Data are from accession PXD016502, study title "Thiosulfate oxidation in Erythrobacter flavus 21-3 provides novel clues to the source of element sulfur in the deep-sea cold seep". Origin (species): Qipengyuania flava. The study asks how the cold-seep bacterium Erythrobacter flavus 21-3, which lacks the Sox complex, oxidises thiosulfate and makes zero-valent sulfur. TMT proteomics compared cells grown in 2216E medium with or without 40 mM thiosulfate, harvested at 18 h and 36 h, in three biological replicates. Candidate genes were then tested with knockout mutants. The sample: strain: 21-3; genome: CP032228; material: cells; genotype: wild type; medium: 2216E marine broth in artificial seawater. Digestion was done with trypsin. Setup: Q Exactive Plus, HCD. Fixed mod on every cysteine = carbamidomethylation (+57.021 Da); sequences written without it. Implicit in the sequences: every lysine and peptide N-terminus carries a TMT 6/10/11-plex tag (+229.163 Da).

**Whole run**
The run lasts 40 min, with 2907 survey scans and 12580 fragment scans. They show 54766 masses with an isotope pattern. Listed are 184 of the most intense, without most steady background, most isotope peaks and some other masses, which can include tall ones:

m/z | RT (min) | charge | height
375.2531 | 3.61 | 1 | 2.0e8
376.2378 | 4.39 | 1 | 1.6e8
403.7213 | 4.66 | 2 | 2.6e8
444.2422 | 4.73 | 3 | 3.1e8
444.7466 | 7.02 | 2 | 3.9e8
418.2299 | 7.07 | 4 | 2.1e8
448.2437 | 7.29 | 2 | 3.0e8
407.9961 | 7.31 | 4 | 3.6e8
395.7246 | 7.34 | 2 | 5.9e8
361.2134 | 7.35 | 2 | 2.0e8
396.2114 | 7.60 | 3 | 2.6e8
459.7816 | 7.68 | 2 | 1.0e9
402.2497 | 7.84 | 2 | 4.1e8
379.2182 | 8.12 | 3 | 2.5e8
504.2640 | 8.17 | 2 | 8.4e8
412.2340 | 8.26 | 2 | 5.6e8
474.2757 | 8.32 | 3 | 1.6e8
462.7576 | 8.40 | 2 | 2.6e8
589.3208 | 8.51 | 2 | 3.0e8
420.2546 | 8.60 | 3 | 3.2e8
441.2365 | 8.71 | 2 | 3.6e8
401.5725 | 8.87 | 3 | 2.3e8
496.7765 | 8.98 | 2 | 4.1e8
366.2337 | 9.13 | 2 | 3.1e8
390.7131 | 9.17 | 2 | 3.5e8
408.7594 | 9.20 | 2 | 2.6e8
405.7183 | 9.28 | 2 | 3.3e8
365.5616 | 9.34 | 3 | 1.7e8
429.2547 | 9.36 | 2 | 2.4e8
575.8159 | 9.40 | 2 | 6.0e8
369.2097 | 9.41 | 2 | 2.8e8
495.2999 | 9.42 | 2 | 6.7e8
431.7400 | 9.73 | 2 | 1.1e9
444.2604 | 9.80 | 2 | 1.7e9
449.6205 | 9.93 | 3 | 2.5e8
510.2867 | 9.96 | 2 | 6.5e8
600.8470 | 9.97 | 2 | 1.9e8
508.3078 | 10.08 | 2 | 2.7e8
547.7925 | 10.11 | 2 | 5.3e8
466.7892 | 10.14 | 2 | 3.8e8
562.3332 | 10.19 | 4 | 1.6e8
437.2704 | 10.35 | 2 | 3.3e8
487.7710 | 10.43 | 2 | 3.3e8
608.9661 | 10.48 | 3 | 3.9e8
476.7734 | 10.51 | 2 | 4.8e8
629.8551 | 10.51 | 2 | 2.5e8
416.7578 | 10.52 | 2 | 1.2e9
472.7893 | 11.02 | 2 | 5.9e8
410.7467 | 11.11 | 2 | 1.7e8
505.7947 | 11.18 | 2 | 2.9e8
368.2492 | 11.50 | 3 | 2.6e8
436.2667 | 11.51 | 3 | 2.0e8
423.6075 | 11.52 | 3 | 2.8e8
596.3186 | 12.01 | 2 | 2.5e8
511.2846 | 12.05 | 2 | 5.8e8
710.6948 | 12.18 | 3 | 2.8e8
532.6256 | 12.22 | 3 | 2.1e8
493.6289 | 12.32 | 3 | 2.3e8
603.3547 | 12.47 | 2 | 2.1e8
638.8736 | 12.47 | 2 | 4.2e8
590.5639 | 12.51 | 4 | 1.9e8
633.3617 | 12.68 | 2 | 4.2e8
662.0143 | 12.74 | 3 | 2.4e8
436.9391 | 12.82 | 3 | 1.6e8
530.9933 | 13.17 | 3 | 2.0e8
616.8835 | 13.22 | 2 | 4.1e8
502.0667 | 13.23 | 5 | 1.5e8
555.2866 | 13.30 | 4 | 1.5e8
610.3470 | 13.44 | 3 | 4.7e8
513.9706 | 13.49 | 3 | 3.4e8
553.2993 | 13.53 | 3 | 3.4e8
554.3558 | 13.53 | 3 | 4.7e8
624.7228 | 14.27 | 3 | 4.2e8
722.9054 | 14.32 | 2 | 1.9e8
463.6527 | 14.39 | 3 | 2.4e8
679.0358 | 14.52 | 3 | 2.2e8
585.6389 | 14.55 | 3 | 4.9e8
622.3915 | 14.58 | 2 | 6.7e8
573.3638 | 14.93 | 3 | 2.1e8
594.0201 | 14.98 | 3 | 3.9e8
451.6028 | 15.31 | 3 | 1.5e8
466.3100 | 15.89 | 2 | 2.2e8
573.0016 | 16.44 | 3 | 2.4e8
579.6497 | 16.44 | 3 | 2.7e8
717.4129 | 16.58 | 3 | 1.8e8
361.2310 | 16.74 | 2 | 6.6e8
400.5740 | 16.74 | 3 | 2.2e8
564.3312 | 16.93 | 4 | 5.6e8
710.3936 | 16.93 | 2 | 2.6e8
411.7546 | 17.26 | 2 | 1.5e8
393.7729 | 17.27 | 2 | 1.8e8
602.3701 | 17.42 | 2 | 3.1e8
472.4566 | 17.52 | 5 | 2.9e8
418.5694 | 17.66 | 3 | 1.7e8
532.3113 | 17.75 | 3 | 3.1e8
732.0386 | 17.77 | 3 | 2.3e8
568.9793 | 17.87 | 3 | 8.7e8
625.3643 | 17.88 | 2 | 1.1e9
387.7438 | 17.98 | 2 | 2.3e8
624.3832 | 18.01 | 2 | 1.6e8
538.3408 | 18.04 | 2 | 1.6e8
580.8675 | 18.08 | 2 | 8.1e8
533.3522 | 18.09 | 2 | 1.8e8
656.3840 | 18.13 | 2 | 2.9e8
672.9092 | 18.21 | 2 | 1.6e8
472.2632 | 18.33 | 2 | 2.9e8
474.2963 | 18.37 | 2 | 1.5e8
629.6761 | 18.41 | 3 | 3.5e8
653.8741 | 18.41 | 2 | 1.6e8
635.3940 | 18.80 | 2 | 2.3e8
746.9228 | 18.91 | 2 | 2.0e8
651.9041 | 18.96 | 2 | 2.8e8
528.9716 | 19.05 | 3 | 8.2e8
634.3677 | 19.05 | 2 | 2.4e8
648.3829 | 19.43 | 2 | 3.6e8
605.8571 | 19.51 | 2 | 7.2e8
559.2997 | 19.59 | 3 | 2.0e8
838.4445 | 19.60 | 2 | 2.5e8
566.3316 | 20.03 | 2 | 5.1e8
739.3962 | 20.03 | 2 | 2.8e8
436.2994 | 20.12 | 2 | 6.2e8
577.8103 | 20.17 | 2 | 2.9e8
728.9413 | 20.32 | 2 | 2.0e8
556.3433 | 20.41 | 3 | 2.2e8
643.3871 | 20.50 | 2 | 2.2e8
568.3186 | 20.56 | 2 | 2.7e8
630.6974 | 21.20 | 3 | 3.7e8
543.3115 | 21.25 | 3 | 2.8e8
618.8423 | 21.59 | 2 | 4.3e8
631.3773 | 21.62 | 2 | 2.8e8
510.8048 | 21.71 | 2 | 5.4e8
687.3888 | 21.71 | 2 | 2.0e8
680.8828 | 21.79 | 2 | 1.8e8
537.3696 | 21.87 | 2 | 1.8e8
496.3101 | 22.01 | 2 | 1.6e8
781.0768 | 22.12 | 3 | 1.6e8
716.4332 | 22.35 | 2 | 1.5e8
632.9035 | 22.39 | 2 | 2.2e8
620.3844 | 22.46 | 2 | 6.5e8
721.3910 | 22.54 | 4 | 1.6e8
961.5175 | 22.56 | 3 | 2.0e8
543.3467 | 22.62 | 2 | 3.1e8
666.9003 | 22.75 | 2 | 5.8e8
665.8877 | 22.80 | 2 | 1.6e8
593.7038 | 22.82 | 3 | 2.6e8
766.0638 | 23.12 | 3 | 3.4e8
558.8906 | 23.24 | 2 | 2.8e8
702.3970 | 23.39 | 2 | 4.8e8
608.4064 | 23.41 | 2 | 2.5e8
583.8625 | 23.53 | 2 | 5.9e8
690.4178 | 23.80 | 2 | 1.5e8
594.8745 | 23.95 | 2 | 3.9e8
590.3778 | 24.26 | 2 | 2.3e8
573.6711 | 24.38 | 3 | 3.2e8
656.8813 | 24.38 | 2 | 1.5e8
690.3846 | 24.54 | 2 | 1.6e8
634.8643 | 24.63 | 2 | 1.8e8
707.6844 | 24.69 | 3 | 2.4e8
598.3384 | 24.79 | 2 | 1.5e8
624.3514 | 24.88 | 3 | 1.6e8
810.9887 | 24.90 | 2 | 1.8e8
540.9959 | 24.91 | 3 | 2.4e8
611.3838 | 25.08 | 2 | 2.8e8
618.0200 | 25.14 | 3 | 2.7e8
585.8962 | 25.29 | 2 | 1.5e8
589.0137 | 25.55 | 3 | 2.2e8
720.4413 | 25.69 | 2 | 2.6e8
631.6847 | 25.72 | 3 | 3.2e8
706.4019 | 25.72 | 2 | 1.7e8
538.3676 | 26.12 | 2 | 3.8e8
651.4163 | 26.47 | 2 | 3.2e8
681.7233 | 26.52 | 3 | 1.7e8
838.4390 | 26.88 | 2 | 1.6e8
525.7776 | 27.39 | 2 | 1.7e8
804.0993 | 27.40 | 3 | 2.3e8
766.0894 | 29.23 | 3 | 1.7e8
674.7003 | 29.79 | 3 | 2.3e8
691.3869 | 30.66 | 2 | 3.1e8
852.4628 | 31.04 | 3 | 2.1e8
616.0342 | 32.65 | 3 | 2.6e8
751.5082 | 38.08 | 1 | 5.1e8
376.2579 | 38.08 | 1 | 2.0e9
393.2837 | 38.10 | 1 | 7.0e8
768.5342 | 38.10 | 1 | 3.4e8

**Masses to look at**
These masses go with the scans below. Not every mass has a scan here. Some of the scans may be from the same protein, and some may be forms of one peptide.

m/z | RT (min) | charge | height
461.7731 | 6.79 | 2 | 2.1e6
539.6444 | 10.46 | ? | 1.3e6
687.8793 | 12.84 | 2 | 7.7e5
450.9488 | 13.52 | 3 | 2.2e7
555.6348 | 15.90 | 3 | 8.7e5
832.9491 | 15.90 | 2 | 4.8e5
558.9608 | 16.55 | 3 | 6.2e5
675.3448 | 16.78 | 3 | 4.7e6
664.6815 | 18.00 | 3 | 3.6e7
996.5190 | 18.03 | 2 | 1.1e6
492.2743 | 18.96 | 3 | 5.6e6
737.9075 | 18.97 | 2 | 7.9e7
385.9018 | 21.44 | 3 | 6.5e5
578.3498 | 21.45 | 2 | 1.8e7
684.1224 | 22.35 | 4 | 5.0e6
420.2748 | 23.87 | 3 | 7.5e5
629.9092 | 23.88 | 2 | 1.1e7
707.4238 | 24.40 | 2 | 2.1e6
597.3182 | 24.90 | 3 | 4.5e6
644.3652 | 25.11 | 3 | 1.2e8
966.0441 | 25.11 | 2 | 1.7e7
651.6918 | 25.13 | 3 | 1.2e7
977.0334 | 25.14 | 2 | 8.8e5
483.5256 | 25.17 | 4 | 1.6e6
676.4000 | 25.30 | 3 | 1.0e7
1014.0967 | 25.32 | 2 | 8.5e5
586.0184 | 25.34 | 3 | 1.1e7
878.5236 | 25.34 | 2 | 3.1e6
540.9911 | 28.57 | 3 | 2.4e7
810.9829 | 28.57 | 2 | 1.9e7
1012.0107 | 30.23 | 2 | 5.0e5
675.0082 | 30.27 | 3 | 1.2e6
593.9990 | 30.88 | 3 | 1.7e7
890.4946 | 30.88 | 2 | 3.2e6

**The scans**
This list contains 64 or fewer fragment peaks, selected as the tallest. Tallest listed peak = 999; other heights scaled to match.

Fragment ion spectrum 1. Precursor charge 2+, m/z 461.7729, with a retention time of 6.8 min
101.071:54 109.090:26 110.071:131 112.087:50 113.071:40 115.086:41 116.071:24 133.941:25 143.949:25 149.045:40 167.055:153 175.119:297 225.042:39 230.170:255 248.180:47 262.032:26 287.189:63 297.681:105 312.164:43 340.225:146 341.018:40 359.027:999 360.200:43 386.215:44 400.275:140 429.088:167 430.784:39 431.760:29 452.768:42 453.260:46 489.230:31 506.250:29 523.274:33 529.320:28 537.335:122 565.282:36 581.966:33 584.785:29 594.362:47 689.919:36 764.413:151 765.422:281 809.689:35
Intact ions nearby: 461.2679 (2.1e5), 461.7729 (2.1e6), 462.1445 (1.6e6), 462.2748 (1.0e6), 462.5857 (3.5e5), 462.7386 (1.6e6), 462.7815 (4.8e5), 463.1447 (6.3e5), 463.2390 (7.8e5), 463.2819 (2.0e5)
Peptide call: GLHGPGR - 80%
From: GP-PDE domain-containing protein (D0Y83_02095, A0A5P6NAK0, Qipengyuania flava), if the peptide is right
Peak identities:
immonium H	110.07
immonium R-NH3	112.09
y_1	175.12
cleaved tag	230.17
b_1	287.19
b_4++	297.68
y_3-NH3	312.16
y_4	386.22
b_2	400.28
precursor-H2O++	452.77
precursor-NH3++	453.26
y_5-NH3	506.25
y_5	523.27
b_3	537.34
b_4	594.36

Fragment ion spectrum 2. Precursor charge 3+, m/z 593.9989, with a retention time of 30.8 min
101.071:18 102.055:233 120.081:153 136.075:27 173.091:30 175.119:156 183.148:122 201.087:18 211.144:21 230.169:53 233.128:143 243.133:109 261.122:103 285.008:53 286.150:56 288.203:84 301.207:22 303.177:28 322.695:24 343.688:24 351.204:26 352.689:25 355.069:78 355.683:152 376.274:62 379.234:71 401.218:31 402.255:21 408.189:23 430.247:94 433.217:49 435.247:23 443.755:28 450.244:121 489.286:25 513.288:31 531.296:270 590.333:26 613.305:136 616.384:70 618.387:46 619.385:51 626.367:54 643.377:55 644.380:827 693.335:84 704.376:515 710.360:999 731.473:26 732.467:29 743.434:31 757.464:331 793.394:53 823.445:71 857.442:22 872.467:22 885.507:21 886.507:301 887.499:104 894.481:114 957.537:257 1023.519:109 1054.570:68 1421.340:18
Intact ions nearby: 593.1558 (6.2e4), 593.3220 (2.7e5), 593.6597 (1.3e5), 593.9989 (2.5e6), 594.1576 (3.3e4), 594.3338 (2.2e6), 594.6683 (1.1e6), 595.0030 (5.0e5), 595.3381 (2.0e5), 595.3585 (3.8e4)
Peptide call: AETLIEALPYFQR - 99%
From: Acetylglutamate kinase (argB, A0A3T1CFK4, Qipengyuania flava)
Peak identities:
immonium Q	101.07
immonium E	102.06
immonium F	120.08
immonium Y	136.08
internal-EA-CO	173.09
y_1	175.12
internal-LP-CO	183.15
internal-EA	201.09
internal-LP	211.14
cleaved tag	230.17
internal-PY-CO	233.13
internal-IE	243.13
internal-PY	261.12
y_2-NH3	286.15
b_1	301.21
y_2	303.18
y_5++	355.68
a_2	402.26
internal-PYF	408.19
b_2	430.25
y_3-NH3	433.22
y_3	450.24
b_3-H2O	513.29
b_3	531.30
y_4	613.31
a_4	616.38
b_4-H2O	626.37
b_4	644.38
y_5-NH3	693.34
y_5	710.36
b_5	757.46
y_6	823.45
b_6	886.51
y_7	894.48
b_7	957.54
y_8	1023.52

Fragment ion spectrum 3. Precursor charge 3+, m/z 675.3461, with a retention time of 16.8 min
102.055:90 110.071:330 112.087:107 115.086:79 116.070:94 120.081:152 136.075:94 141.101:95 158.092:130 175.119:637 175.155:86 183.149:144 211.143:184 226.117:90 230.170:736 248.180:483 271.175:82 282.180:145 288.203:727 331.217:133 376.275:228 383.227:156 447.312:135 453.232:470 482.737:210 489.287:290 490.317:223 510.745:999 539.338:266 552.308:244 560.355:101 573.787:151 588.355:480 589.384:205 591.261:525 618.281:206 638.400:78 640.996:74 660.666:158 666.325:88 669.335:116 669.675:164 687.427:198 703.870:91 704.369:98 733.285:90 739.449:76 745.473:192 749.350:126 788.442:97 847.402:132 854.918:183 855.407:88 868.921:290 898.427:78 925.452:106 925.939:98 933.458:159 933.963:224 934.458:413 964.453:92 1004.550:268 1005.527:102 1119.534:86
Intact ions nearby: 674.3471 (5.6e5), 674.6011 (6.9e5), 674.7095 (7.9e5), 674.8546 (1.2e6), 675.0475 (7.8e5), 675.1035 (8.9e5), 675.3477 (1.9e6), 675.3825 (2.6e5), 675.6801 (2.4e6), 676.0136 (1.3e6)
Peptide call: TGTVVTTDDRNW(+31.99)ELR - 85%
From: AMP nucleosidase (amn, A0A222EUD2, Qipengyuania flava)
Peak identities:
immonium E	102.06
immonium R-NH3	112.09
y_1-NH3	158.09
y_1	175.12
cleaved tag	230.17
y_2-NH3	271.18
y_2	288.20
b_1	331.22
y_6++	453.23
b_3	489.29
y_7++	510.75
b_4	588.36
y_4-NH3	618.28
precursor-H2O+++	669.34
precursor-NH3+++	669.68
b_5	687.43
y_5	749.35
y_14++	847.40
b_13++	868.92
b_14++	925.45
b_8	1004.55

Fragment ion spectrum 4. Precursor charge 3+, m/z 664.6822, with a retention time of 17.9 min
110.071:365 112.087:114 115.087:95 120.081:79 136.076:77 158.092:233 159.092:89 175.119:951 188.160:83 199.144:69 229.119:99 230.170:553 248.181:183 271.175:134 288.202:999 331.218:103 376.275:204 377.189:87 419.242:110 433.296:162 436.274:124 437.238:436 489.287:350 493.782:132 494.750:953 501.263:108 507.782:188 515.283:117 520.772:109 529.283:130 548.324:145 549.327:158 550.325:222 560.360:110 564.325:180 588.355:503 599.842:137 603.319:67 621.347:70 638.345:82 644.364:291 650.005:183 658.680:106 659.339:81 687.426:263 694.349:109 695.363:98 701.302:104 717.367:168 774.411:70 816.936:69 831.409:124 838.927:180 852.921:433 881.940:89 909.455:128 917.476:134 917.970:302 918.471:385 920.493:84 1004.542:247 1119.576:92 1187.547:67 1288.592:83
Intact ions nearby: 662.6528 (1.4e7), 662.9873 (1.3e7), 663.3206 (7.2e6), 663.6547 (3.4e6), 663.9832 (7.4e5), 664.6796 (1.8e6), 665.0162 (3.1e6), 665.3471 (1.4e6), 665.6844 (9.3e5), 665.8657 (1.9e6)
Compared with scan 3, this peptide measures about 31.99 Da lighter. Recurring here: scan 3's b_1, b_3, b_4, b_5, b_8, y_1 and y_2. Shifted by that mass, divided by the ion's charge: scan 3's b_13++ to 852.92, b_14++ to 909.46, y_5 to 717.37, y_6++ to 437.24, y_7++ to 494.75.
Peptide call: TGTVVTTDDRNWELR - 99%
From: AMP nucleosidase (amn, A0A222EUD2, Qipengyuania flava)
Peak identities:
immonium R-NH3	112.09
y_1-NH3	158.09
immonium W	159.09
y_1	175.12
internal-VV	199.14
cleaved tag	230.17
y_2-NH3	271.18
y_2	288.20
b_1	331.22
y_6++	437.24
b_3	489.29
y_7++	494.75
a_4	560.36
b_4	588.36
y_4	603.32
b_10++	638.35
precursor-H2O+++	658.68
b_5	687.43
b_11++	695.36
y_5	717.37
y_14++	831.41
b_13++	852.92
b_14++	909.46
b_8	1004.54
b_9	1119.58
y_9-NH3	1187.55
y_10-NH3	1288.59

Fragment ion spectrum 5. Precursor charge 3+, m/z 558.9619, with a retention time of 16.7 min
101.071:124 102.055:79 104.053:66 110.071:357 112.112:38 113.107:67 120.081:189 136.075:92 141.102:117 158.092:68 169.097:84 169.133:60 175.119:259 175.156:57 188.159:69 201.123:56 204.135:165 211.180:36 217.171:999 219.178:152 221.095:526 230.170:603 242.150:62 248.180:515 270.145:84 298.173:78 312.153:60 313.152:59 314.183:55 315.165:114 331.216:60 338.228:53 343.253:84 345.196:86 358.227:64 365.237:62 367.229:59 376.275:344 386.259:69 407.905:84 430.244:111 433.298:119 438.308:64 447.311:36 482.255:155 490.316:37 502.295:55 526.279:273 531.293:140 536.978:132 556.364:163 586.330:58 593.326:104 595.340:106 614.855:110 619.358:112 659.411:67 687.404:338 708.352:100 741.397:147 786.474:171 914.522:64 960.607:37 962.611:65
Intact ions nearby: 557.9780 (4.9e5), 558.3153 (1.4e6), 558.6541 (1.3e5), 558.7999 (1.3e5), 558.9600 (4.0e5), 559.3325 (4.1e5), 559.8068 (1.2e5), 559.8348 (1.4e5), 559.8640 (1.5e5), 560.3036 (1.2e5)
Peptide call: DHLVCLDCGK - 99%
From: Transcriptional regulator (D0Y83_04965, A0A5P6N9Q2, Qipengyuania flava)
Peak identities:
immonium H	110.07
cleaved tag	230.17
b_3++	298.17
b_1	345.20
y_1	376.28
y_2	433.30
b_2	482.26
y_3	593.33
b_3	595.34
y_4	708.35

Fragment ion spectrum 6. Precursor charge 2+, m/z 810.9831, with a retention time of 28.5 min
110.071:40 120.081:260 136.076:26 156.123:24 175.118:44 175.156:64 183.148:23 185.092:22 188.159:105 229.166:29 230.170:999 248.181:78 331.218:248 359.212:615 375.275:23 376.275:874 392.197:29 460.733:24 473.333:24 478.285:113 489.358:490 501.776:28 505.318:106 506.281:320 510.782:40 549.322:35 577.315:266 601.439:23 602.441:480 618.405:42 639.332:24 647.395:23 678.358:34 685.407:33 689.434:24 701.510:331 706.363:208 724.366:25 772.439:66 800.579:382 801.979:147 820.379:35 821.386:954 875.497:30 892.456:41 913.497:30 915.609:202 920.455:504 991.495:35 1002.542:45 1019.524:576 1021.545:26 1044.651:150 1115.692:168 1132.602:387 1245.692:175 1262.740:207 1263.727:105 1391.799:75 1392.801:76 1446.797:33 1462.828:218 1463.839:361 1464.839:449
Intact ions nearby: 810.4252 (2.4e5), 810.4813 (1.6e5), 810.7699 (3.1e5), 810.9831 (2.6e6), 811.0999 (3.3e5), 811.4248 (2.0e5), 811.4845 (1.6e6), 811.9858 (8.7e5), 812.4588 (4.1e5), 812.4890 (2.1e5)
Peptide call: EFAEDVVLLK - 99%
From: Acetylglutamate kinase (argB, A0A3T1CFK4, Qipengyuania flava)
Peak identities:
immonium F	120.08
cleaved tag	230.17
a_1	331.22
b_1	359.21
y_1	376.28
a_2	478.29
y_2	489.36
b_2	506.28
a_3	549.32
b_3	577.32
y_3	602.44
y_4	701.51
b_4	706.36
y_5	800.58
precursor-H2O++	801.98
b_5	821.39
a_6	892.46
y_6	915.61
b_6	920.46
b_7	1019.52
y_7	1044.65
y_8	1115.69
b_8	1132.60
b_9	1245.69
y_9	1262.74
Likely co-fragmented peptide: ALGVDSFTFTSAEGEAIEK (3+), giving y_2 505.32, y_3 618.41, b_5 685.41, y_4 689.43, b_6 772.44, y_6 875.50

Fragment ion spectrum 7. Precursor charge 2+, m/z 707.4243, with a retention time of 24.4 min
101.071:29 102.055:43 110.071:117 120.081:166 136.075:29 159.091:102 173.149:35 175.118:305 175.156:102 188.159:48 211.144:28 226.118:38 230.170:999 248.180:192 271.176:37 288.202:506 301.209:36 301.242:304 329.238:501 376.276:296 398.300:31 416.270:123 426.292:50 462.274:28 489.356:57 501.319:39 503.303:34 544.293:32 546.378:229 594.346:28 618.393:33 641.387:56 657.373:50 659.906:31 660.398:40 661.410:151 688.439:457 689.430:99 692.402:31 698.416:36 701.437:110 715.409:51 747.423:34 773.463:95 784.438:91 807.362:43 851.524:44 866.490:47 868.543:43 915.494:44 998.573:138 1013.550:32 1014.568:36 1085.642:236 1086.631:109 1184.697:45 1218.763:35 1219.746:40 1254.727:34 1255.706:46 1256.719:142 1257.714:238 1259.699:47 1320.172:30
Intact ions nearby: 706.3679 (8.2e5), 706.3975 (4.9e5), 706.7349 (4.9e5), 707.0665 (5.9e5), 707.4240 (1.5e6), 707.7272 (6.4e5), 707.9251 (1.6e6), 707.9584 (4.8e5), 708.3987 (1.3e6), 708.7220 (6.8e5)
Peptide call: VSPQPGAFLLR - 90%
From: Uncharacterized protein (EKJ_03990, A0A3T1CF15, Qipengyuania flava)
Peak identities:
immonium Q	101.07
immonium F	120.08
y_1	175.12
internal-PGA	226.12
cleaved tag	230.17
y_2-NH3	271.18
y_2	288.20
a_1	301.24
b_1	329.24
b_2	416.27
b_4	641.39
precursor-H2O++	698.42
y_7	773.46
b_7	866.49
y_9	998.57
b_8	1013.55

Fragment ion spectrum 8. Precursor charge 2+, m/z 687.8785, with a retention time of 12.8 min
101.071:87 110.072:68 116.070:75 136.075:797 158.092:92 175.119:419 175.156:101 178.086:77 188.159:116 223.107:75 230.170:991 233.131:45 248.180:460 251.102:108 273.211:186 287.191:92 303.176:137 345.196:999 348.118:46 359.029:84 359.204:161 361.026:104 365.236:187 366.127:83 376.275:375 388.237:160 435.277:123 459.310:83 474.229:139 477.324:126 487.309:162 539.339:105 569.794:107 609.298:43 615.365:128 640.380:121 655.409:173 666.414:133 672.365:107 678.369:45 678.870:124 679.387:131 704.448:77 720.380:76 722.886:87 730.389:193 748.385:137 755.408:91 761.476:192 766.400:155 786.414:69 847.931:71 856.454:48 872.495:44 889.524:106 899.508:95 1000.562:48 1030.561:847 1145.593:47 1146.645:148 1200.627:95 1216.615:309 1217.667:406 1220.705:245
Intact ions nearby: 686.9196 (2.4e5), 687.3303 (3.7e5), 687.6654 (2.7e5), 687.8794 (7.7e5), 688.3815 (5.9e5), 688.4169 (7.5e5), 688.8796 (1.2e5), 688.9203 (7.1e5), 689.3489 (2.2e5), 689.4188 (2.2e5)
Peptide call: N(+0.98)ASVQISQAAR - 40%
From: histidine kinase (D0Y83_01410, A0A5P6N7V4, Qipengyuania flava), if the peptide is right
Peak identities:
immonium Q	101.07
y_1-NH3	158.09
y_1	175.12
cleaved tag	230.17
b_1	345.20
a_2	388.24
precursor-H2O++	678.87
b_5	730.39
y_7-H2O	755.41
y_8	872.50
y_10	1030.56

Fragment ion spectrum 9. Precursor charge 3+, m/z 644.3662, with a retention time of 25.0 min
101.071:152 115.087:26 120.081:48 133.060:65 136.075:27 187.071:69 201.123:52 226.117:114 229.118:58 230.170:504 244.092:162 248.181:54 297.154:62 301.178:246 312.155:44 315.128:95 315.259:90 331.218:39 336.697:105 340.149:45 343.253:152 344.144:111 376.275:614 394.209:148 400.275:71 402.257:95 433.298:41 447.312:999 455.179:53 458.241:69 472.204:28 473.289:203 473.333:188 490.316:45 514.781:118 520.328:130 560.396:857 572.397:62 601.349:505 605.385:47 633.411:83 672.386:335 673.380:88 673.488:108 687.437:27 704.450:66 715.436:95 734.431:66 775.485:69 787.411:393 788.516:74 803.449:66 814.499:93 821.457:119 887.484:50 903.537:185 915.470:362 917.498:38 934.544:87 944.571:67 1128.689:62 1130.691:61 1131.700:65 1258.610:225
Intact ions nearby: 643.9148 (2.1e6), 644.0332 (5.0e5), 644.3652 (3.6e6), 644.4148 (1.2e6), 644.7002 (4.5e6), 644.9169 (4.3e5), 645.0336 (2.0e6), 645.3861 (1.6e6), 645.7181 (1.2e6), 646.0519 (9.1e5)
Peptide call: TAAQADQLDDILAK - 99%
From: Adenylate kinase (adk, A0A222ETK1, Qipengyuania flava)
Peak identities:
immonium Q	101.07
internal-AD	187.07
internal-LD-CO	201.12
internal-LD	229.12
cleaved tag	230.17
internal-DQ	244.09
internal-QAD	315.13
b_1	331.22
internal-LDD	344.14
y_1	376.28
b_2	402.26
y_2	447.31
internal-DQLD	472.20
b_3	473.29
y_3	560.40
b_4	601.35
b_5	672.39
b_6	787.41
y_6	903.54
b_7	915.47
b_10	1258.61

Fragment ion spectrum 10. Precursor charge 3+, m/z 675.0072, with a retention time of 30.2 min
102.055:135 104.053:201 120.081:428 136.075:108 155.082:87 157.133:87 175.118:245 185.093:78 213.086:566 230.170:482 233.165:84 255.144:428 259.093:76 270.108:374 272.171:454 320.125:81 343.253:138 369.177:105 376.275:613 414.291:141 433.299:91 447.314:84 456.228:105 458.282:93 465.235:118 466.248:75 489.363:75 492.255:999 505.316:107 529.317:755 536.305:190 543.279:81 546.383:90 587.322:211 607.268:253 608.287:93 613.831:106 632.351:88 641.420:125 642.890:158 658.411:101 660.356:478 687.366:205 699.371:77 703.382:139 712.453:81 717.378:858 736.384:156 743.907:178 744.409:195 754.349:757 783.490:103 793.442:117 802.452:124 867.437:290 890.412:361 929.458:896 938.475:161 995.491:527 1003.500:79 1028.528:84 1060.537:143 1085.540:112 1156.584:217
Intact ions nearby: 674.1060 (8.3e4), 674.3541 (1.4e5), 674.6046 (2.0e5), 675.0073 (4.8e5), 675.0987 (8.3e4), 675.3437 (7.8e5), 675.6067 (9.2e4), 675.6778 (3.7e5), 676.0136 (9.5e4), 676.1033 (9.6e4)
Peptide call: LADMGPDVGAIFDGYPR - 99%
From: Adenylate kinase (adk, A0A222ETK1, Qipengyuania flava)
Peak identities:
immonium M	104.05
immonium F	120.08
immonium Y	136.08
internal-GP	155.08
y_1	175.12
internal-PD-CO	185.09
internal-PD	213.09
cleaved tag	230.17
y_2-NH3	255.14
internal-GPD	270.11
y_2	272.17
internal-FDG	320.13
b_1	343.25
internal-GPDV	369.18
b_2	414.29
y_4	492.26
b_3	529.32
b_4	660.36
b_5-H2O	699.37
b_5	717.38
y_6	754.35
y_7	867.44
b_7	929.46
y_8	938.48
y_9	995.49
b_8	1028.53
b_9	1085.54
b_10	1156.58
Likely co-fragmented peptide: VSTDAVEELLEACK (3+), giving y_1 376.28, y_2 536.31, b_5 703.38, y_4 736.38, b_6 802.45, b_8 1060.54

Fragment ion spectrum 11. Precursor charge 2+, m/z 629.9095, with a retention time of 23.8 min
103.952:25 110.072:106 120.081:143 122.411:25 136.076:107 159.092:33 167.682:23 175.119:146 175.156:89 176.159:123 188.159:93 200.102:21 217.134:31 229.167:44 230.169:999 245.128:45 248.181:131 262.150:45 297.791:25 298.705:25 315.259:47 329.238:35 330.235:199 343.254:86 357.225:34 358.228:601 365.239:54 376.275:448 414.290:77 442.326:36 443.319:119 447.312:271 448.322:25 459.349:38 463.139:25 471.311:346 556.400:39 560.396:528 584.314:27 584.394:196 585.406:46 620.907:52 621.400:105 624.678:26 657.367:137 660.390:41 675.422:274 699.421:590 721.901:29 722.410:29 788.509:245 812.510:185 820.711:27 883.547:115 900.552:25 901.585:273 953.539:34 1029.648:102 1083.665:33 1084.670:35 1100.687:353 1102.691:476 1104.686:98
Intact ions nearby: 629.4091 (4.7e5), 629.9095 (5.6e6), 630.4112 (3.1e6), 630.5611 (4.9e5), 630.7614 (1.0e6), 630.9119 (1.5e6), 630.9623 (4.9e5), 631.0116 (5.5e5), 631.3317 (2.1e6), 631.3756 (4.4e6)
Peptide call: QLLDLAK - 99%
From: histidine kinase (D0Y83_01410, A0A5P6N7V4, Qipengyuania flava)
Peak identities:
cleaved tag	230.17
a_1	330.24
b_1	358.23
y_1	376.28
a_2	443.32
y_2	447.31
b_2	471.31
a_3	556.40
y_3	560.40
b_3	584.39
precursor-H2O++	620.91
precursor-NH3++	621.40
y_4	675.42
b_4	699.42
y_5	788.51
b_5	812.51
b_6	883.55
y_6	901.59

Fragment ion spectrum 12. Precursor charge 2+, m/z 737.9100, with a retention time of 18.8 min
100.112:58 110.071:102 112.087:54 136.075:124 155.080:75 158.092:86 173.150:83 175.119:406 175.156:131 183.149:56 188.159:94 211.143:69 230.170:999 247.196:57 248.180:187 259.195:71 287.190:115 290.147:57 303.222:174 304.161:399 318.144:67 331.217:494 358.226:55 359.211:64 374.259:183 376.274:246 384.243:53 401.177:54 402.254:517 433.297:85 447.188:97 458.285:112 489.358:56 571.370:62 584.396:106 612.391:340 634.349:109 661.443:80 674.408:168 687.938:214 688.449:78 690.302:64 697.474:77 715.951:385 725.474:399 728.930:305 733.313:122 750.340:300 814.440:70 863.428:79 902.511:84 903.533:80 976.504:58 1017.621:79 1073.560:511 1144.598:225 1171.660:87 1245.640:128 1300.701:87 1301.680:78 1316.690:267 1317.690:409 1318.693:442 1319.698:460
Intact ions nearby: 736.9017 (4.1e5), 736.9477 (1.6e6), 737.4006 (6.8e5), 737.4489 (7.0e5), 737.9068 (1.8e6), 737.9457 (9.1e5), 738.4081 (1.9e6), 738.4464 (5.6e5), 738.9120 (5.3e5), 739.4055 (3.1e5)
Peptide call: TAPILPGYEER - 99%
From: Adenylate kinase (adk, A0A222ETK1, Qipengyuania flava)
Peak identities:
immonium R-NH3	112.09
immonium Y	136.08
internal-PG	155.08
y_1-NH3	158.09
y_1	175.12
internal-PI-CO	183.15
internal-PI	211.14
cleaved tag	230.17
a_1	303.22
y_2	304.16
y_5-H2O++	318.14
b_1	331.22
a_2	374.26
b_2-H2O	384.24
b_2	402.25
internal-PGYE	447.19
a_4	584.40
b_4	612.39
b_5	725.47
y_6-NH3	733.31
y_6	750.34
y_7	863.43
y_8	976.50
y_9	1073.56
y_10	1144.60
b_9	1171.66
b_10	1300.70

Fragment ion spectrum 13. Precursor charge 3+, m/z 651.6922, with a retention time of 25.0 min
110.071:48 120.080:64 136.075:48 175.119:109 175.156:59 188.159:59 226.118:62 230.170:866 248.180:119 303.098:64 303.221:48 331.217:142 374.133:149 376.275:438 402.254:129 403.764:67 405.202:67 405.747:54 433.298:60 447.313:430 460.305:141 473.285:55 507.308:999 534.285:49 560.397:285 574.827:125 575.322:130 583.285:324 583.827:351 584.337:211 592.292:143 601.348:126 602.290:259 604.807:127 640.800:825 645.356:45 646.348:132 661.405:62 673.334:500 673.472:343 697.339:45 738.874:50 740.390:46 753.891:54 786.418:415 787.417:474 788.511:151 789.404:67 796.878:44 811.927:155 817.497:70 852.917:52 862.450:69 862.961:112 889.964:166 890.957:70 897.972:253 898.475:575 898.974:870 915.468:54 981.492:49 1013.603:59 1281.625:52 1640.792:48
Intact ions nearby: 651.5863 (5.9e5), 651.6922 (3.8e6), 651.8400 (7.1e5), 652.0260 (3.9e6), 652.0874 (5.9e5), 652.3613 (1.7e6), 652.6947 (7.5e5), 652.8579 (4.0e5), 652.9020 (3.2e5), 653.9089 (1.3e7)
Against scan 9, the neutral mass is about 21.98 Da heavier. Recurring here: that scan's b_2, b_3, b_4, b_6, b_7, y_1, y_2 and y_3.
Peptide call: TAAQADQLDDILAK plus a sodium ion in place of a proton (+21.982 Da), site not determined - 90%
From: Adenylate kinase (adk, A0A222ETK1, Qipengyuania flava)
Peak identities:
cleaved tag	230.17
a_1	303.22
b_1	331.22
y_1	376.28
b_2	402.25
y_2	447.31
b_3	473.29
y_3	560.40
y_8-H2O++	574.83
y_8-NH3++	575.32
y_8++	583.83
b_4	601.35
y_4	673.47
b_6	787.42
y_5	788.51
y_13++	811.93
b_7	915.47

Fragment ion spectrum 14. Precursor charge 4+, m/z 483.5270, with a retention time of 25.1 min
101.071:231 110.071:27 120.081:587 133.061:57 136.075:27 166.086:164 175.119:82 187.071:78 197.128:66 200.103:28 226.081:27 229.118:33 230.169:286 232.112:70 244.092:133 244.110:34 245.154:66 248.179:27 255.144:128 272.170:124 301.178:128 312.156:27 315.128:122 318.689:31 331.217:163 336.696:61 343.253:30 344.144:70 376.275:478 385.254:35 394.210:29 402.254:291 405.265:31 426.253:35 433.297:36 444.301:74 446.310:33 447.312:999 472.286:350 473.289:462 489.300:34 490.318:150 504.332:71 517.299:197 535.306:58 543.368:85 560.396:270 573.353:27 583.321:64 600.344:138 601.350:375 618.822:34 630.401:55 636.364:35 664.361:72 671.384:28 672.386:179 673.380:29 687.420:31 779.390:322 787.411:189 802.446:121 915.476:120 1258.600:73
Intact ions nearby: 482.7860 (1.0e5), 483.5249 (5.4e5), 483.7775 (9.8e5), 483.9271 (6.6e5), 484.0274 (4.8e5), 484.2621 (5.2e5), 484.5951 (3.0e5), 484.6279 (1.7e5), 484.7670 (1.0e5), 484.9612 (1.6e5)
The same neutral mass as scan 9, at another charge and at about the same time. Recurring here: scan 9's b_4, b_5, b_6, b_7, b_10, y_1, y_2 and y_3.
Peptide call: TAAQADQLDDILAK - 99%
From: Adenylate kinase (adk, A0A222ETK1, Qipengyuania flava)
Peak identities:
immonium Q	101.07
internal-AD	187.07
internal-AQ	200.10
internal-LD	229.12
cleaved tag	230.17
internal-DQ	244.09
internal-QAD	315.13
b_1	331.22
internal-LDD	344.14
y_1	376.28
b_2	402.25
y_2	447.31
b_3	473.29
y_3-NH3	543.37
y_3	560.40
a_4	573.35
b_4	601.35
b_5	672.39
b_6	787.41
b_7	915.48
b_10	1258.60

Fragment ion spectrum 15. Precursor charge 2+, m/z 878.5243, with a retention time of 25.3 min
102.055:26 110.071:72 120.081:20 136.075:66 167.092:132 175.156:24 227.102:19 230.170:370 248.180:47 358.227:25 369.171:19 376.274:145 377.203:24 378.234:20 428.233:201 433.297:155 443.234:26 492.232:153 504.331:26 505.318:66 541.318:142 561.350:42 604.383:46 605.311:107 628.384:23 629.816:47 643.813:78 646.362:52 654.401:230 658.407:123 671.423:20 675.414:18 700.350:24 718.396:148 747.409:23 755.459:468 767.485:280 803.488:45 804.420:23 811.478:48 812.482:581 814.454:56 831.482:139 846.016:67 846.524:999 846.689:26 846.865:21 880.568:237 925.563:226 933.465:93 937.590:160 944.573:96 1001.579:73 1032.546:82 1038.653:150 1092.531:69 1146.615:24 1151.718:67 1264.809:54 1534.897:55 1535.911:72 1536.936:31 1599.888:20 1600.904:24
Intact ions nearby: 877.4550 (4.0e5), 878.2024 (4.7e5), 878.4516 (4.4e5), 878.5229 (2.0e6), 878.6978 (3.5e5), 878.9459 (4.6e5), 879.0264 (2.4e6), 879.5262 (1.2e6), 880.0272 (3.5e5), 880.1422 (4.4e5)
Peptide call: M(+15.99)DIILLGPPGAGK - 99%
From: Adenylate kinase (adk, A0A222ETK1, Qipengyuania flava)
Peak identities:
cleaved tag	230.17
y_1	376.27
b_1	377.20
y_6++	378.23
b_2-CH4SO	428.23
y_2	433.30
b_2	492.23
y_3	504.33
b_3-CH4SO	541.32
y_4	561.35
b_3	605.31
b_4-CH4SO	654.40
y_5	658.41
b_4	718.40
y_6	755.46
b_5-CH4SO	767.49
a_5	803.49
y_7	812.48
b_5	831.48
precursor-CH4SO++	846.52
b_6-CH4SO	880.57
y_8	925.56
b_7-CH4SO	937.59
b_6	944.57
b_7	1001.58
y_9	1038.65
y_10	1151.72
y_11	1264.81

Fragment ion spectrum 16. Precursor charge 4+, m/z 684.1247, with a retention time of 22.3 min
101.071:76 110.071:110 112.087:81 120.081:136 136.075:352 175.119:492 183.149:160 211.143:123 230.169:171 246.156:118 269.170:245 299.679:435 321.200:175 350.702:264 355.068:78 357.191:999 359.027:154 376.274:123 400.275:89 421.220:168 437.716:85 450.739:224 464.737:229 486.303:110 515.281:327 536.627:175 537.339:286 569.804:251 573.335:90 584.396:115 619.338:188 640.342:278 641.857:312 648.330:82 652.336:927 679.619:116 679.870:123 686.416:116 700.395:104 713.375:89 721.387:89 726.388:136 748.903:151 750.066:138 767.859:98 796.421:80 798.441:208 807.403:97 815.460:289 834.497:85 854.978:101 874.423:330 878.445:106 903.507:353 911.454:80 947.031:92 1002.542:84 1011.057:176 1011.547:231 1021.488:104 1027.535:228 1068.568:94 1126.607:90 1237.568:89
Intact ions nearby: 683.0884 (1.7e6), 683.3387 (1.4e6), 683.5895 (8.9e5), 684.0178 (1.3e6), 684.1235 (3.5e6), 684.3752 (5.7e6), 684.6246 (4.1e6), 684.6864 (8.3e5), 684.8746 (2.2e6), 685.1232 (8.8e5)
Peptide call: RPDDQSPLVVDRVPDELSPLTR - 98%
From: histidine kinase (D0Y83_01410, A0A5P6N7V4, Qipengyuania flava)
Peak identities:
immonium Q	101.07
immonium R-NH3	112.09
y_1	175.12
internal-PL-CO	183.15
internal-PL	211.14
cleaved tag	230.17
b_3++	299.68
b_4++	357.19
b_5++	421.22
b_6++	464.74
y_4	486.30
b_12+++	536.63
b_8++	569.80
y_5	573.34
b_9++	619.34
b_15+++	640.34
y_11++	641.86
precursor-H2O++++	679.62
precursor-NH3++++	679.87
y_6	686.42
b_4	713.38
b_11++	726.39
y_13++	748.90
b_18+++	750.07
y_14++	798.44
y_7	815.46
y_15++	854.98
y_16++	903.51
y_17++	947.03
y_18-NH3++	1002.54
y_18++	1011.06
y_9	1027.54
y_19++	1068.57
y_10	1126.61
Likely co-fragmented peptide: GLHYITDFPETATEAR (3+), giving y_2 246.16, b_2 400.28, y_6 648.33, b_4 700.40, y_8 874.42, y_9 1021.49, y_11 1237.57

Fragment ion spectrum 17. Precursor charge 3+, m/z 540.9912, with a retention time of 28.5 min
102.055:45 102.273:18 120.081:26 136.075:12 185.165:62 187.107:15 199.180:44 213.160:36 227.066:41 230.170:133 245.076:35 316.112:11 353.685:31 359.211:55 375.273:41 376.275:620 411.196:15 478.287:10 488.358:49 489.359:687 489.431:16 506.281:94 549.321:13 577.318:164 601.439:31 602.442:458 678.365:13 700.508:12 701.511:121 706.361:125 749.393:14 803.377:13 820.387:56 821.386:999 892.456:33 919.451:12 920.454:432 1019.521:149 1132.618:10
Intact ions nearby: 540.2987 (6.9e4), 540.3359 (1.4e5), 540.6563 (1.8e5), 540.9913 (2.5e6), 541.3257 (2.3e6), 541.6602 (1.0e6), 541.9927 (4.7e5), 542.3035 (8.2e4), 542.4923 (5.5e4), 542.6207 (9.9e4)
The same neutral mass as scan 6, at another charge and at about the same time. Recurring here: that scan's b_4, b_5, b_6, b_7, y_1, y_2, y_3 and y_4.
Peptide call: EFAEDVVLLK - 99%
From: Acetylglutamate kinase (argB, A0A3T1CFK4, Qipengyuania flava)
Peak identities:
immonium E	102.06
immonium F	120.08
internal-VL-CO	185.17
internal-VL	213.16
internal-ED-H2O	227.07
cleaved tag	230.17
internal-ED	245.08
internal-AED	316.11
b_1	359.21
y_1	376.28
a_2	478.29
y_2	489.36
b_2	506.28
a_3	549.32
b_3	577.32
y_3	602.44
a_4	678.37
y_4	701.51
b_4	706.36
b_5-H2O	803.38
b_5	821.39
a_6	892.46
b_6	920.45
b_7	1019.52

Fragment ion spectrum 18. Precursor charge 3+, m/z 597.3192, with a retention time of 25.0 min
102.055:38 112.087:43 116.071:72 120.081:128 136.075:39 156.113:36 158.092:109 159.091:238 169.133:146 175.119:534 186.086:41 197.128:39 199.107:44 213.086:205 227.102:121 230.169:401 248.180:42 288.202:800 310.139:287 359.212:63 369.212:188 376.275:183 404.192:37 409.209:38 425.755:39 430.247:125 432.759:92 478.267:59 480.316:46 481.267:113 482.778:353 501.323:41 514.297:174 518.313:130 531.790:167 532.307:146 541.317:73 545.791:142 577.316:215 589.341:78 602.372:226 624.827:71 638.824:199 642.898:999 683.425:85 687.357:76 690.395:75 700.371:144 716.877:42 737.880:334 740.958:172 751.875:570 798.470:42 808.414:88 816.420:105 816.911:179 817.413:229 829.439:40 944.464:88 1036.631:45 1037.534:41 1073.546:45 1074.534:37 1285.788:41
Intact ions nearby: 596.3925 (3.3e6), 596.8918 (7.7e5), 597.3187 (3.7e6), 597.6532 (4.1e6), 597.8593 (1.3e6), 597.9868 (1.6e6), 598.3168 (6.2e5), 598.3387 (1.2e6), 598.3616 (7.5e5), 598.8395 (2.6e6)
Peptide call: EAFLRDEWPEIR - 99%
From: GntR family transcriptional regulator (EKJ_04630, A0A3T1CF61, Qipengyuania flava)
Peak identities:
immonium E	102.06
immonium R-NH3	112.09
immonium F	120.08
y_1-NH3	158.09
immonium W	159.09
y_1	175.12
cleaved tag	230.17
y_2	288.20
b_1	359.21
b_2	430.25
b_6++	481.27
y_4	514.30
b_7++	545.79
b_3	577.32
b_8++	638.82
b_9++	687.36
b_4	690.40
y_5	700.37
b_10++	751.88
b_11++	808.41
b_7-NH3	1073.55

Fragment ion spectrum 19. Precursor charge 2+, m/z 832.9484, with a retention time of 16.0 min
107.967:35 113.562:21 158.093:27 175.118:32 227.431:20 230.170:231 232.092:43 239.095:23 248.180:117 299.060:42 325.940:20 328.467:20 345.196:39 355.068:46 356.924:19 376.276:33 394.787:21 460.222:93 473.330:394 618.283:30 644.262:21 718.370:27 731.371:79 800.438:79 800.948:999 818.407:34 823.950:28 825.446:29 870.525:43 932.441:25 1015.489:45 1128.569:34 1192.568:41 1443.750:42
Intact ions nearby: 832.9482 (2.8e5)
Peptide call: DDGTISGGM(+15.99)IPK - 99%
From: Acetylglutamate kinase (argB, A0A3T1CFK4, Qipengyuania flava)
Peak identities:
cleaved tag	230.17
b_1	345.20
y_1	376.28
b_2	460.22
y_2	473.33
b_4	618.28
b_5	731.37
precursor-CH4SO++	800.95
b_6	818.41
precursor-H2O++	823.95
y_7-CH4SO	870.53
b_8	932.44
b_9-CH4SO	1015.49
b_10-CH4SO	1128.57
b_10	1192.57

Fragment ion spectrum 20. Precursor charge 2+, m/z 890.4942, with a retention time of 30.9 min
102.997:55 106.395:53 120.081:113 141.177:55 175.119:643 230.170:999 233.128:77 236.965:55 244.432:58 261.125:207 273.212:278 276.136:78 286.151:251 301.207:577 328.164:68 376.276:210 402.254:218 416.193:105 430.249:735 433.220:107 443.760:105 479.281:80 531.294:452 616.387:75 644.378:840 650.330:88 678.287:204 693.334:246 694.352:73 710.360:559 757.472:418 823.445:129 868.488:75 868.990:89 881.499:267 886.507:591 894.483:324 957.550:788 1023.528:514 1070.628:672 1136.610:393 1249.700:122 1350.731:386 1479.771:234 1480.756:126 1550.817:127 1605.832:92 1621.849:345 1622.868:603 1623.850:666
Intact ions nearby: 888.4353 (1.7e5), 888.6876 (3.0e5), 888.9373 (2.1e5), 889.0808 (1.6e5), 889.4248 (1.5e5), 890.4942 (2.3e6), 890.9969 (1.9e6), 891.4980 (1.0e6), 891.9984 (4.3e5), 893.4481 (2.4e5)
The same neutral mass as scan 2, at another charge and at about the same time. The peaks in common include scan 2's b_5, b_6, b_7, y_1, y_5, y_6, y_7 and y_8.
Peptide call: AETLIEALPYFQR - 99%
From: Acetylglutamate kinase (argB, A0A3T1CFK4, Qipengyuania flava)
Peak identities:
immonium F	120.08
y_1	175.12
cleaved tag	230.17
internal-PY-CO	233.13
internal-PY	261.13
a_1	273.21
internal-FQ	276.14
y_2-NH3	286.15
b_1	301.21
a_2	402.25
b_2	430.25
y_3-NH3	433.22
b_3	531.29
a_4	616.39
b_4	644.38
y_5-NH3	693.33
y_5	710.36
b_5	757.47
y_6	823.45
b_6-H2O	868.49
precursor-H2O++	881.50
b_6	886.51
y_7	894.48
b_7	957.55
y_8	1023.53
b_8	1070.63
y_9	1136.61
y_10	1249.70
y_11	1350.73
y_12	1479.77

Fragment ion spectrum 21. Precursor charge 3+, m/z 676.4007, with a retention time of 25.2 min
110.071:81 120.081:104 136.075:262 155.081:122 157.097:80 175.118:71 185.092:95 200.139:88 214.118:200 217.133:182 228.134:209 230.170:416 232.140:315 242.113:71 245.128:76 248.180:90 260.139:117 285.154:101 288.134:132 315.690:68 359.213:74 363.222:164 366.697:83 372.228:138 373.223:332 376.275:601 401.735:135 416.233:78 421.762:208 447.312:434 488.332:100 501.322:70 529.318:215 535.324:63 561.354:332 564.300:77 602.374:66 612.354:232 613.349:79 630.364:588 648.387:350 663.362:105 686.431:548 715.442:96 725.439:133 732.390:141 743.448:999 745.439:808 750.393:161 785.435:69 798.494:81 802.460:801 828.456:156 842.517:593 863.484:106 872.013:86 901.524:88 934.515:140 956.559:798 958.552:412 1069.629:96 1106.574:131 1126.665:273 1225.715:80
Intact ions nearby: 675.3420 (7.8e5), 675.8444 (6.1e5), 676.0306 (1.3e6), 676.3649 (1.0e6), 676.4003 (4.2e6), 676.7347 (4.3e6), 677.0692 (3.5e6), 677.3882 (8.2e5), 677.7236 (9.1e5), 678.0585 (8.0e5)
Peptide call: EGITLVNIGVGPSNAK - 99%
From: AMP nucleosidase (amn, A0A222EUD2, Qipengyuania flava)
Peak identities:
internal-GP	155.08
internal-GV	157.10
internal-PS	185.09
internal-NI-CO	200.14
internal-VN	214.12
internal-NI	228.13
cleaved tag	230.17
internal-GPS	242.11
internal-NIG	285.15
y_4-H2O++	315.69
b_1	359.21
y_5++	373.22
y_1	376.28
y_6++	401.74
b_2	416.23
y_2	447.31
a_3	501.32
b_3	529.32
y_3	561.35
a_4	602.37
b_4-H2O	612.35
b_4	630.36
y_4	648.39
b_5-H2O	725.44
b_5	743.45
y_5	745.44
y_6-NH3	785.44
y_6	802.46
b_6	842.52
y_7	901.52
b_7	956.56
y_8	958.55
b_9	1126.67

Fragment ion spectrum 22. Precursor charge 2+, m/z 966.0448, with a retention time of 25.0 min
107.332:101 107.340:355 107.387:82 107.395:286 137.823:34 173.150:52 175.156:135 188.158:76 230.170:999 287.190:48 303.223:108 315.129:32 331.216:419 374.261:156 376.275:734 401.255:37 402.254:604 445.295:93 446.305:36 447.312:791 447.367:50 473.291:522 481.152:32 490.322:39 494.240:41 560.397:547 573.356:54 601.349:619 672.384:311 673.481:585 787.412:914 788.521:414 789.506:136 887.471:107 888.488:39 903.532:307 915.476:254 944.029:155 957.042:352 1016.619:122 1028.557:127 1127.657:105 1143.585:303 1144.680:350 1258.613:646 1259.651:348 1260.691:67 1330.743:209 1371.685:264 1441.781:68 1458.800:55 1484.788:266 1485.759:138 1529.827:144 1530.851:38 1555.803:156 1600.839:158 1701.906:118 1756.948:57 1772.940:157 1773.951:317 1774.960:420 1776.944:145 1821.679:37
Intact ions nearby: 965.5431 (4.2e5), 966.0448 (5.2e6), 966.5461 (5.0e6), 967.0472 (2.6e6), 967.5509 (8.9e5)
The same neutral mass as scan 9, at another charge and at about the same time. Shared peaks include scan 9's b_5, b_6, b_7, b_10, y_1, y_2, y_3 and y_6.
Peptide call: TAAQADQLDDILAK - 99%
From: Adenylate kinase (adk, A0A222ETK1, Qipengyuania flava)
Peak identities:
cleaved tag	230.17
a_1	303.22
internal-QAD	315.13
b_1	331.22
a_2	374.26
y_1	376.28
b_2	402.25
a_3	445.30
y_2	447.31
b_3	473.29
y_3	560.40
a_4	573.36
b_4	601.35
b_5	672.38
y_4	673.48
b_6	787.41
a_7	887.47
y_6	903.53
b_7	915.48
precursor-H2O++	957.04
y_7	1016.62
b_8	1028.56
y_8-NH3	1127.66
b_9	1143.59
y_8	1144.68
b_10	1258.61
y_10	1330.74
b_11	1371.69
y_11-NH3	1441.78
y_11	1458.80
b_12	1484.79
y_12	1529.83
b_13	1555.80

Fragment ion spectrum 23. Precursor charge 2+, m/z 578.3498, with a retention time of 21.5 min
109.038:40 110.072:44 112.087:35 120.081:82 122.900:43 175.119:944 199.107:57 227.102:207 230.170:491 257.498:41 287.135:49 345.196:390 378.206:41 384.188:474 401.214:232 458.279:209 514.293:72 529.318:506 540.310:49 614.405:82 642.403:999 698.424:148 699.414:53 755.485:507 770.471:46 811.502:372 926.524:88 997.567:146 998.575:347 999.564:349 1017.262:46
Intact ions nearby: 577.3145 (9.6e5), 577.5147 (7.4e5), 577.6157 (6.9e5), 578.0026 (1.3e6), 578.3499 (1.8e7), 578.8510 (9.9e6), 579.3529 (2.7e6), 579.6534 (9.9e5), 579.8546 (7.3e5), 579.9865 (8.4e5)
Peptide call: DLALIPER - 99%
From: 7-carboxy-7-deazaguanine synthase (queE, A0A5P6NCT0, Qipengyuania flava)
Peak identities:
immonium R-NH3	112.09
y_1	175.12
internal-PE-CO	199.11
internal-PE	227.10
cleaved tag	230.17
y_2-NH3	287.14
b_1	345.20
y_3-NH3	384.19
y_3	401.21
b_2	458.28
y_4	514.29
b_3	529.32
a_4	614.41
b_4	642.40
y_6	698.42
b_5	755.49
y_7	811.50

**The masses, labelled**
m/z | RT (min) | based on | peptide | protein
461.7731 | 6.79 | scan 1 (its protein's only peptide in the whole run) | GLHGPGR (uncertain) | GP-PDE domain-containing protein (A0A5P6NAK0), if the peptide is right (rests on one peptide)
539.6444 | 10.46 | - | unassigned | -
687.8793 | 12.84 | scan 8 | N(+0.98)ASVQISQAAR (only a guess) | histidine kinase (A0A5P6N7V4), if the peptide is right
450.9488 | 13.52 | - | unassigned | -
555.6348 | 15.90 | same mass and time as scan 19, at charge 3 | DDGTISGGM(+15.99)IPK | argB
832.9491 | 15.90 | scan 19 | DDGTISGGM(+15.99)IPK | argB
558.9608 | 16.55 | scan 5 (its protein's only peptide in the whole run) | DHLVCLDCGK | Transcriptional regulator (A0A5P6N9Q2) (rests on one peptide)
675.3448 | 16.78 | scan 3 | TGTVVTTDDRNW(+31.99)ELR | amn
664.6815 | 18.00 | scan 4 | TGTVVTTDDRNWELR | amn
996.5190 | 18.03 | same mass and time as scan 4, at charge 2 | TGTVVTTDDRNWELR | amn
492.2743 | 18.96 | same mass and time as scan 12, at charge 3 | TAPILPGYEER | adk
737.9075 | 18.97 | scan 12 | TAPILPGYEER | adk
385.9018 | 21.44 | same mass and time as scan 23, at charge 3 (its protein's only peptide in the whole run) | DLALIPER | queE (rests on one peptide)
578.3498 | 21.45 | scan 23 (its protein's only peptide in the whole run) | DLALIPER | queE (rests on one peptide)
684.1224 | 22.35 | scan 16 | RPDDQSPLVVDRVPDELSPLTR | histidine kinase (A0A5P6N7V4)
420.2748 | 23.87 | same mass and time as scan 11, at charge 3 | QLLDLAK | histidine kinase (A0A5P6N7V4)
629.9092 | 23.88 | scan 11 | QLLDLAK | histidine kinase (A0A5P6N7V4)
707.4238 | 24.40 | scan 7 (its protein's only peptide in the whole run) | VSPQPGAFLLR | Uncharacterized protein (A0A3T1CF15) (rests on one peptide)
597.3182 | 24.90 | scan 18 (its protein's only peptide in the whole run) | EAFLRDEWPEIR | GntR family transcriptional regulator (A0A3T1CF61) (rests on one peptide)
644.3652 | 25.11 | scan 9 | TAAQADQLDDILAK | adk
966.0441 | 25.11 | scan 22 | TAAQADQLDDILAK | adk
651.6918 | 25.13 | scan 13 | TAAQADQLDDILAK plus a sodium ion in place of a proton (+21.982 Da), site not determined | adk
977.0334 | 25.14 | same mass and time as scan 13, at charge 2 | TAAQADQLDDILAK with a sodium ion in place of a proton (+21.982 Da); the site is not settled | adk
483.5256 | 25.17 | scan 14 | TAAQADQLDDILAK | adk
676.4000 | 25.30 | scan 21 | EGITLVNIGVGPSNAK | amn
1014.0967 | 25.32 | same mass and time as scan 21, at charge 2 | EGITLVNIGVGPSNAK | amn
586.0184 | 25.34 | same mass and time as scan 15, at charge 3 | M(+15.99)DIILLGPPGAGK | adk
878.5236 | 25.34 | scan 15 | M(+15.99)DIILLGPPGAGK | adk
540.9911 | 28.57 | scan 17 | EFAEDVVLLK | argB
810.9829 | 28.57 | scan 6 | EFAEDVVLLK | argB
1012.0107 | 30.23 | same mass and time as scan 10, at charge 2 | LADMGPDVGAIFDGYPR | adk
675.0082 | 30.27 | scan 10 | LADMGPDVGAIFDGYPR | adk
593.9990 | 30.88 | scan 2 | AETLIEALPYFQR | argB
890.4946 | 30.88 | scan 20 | AETLIEALPYFQR | argB

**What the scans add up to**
- Scans 2, 6, 17, 19 and 20: 3 peptides of Acetylglutamate kinase (argB, A0A3T1CFK4, Qipengyuania flava). These scans cover residues 27-39, 62-71 and 259-270 of its 314 residues.
- Scans 3, 4 and 21: 2 peptides of AMP nucleosidase (amn, A0A222EUD2, Qipengyuania flava). These scans cover residues 266-281 and 367-381 of its 479 residues.
- Scans 9, 10, 12, 13, 14, 15 and 22: 4 peptides of Adenylate kinase (adk, A0A222ETK1, Qipengyuania flava). These scans cover residues 1-13, 72-102 and 180-190 of its 215 residues.
- Scans 11 and 16: 2 peptides of histidine kinase (D0Y83_01410, A0A5P6N7V4, Qipengyuania flava). These scans cover residues 191-212 and 282-288 of its 455 residues. Scan 8 may belong here too.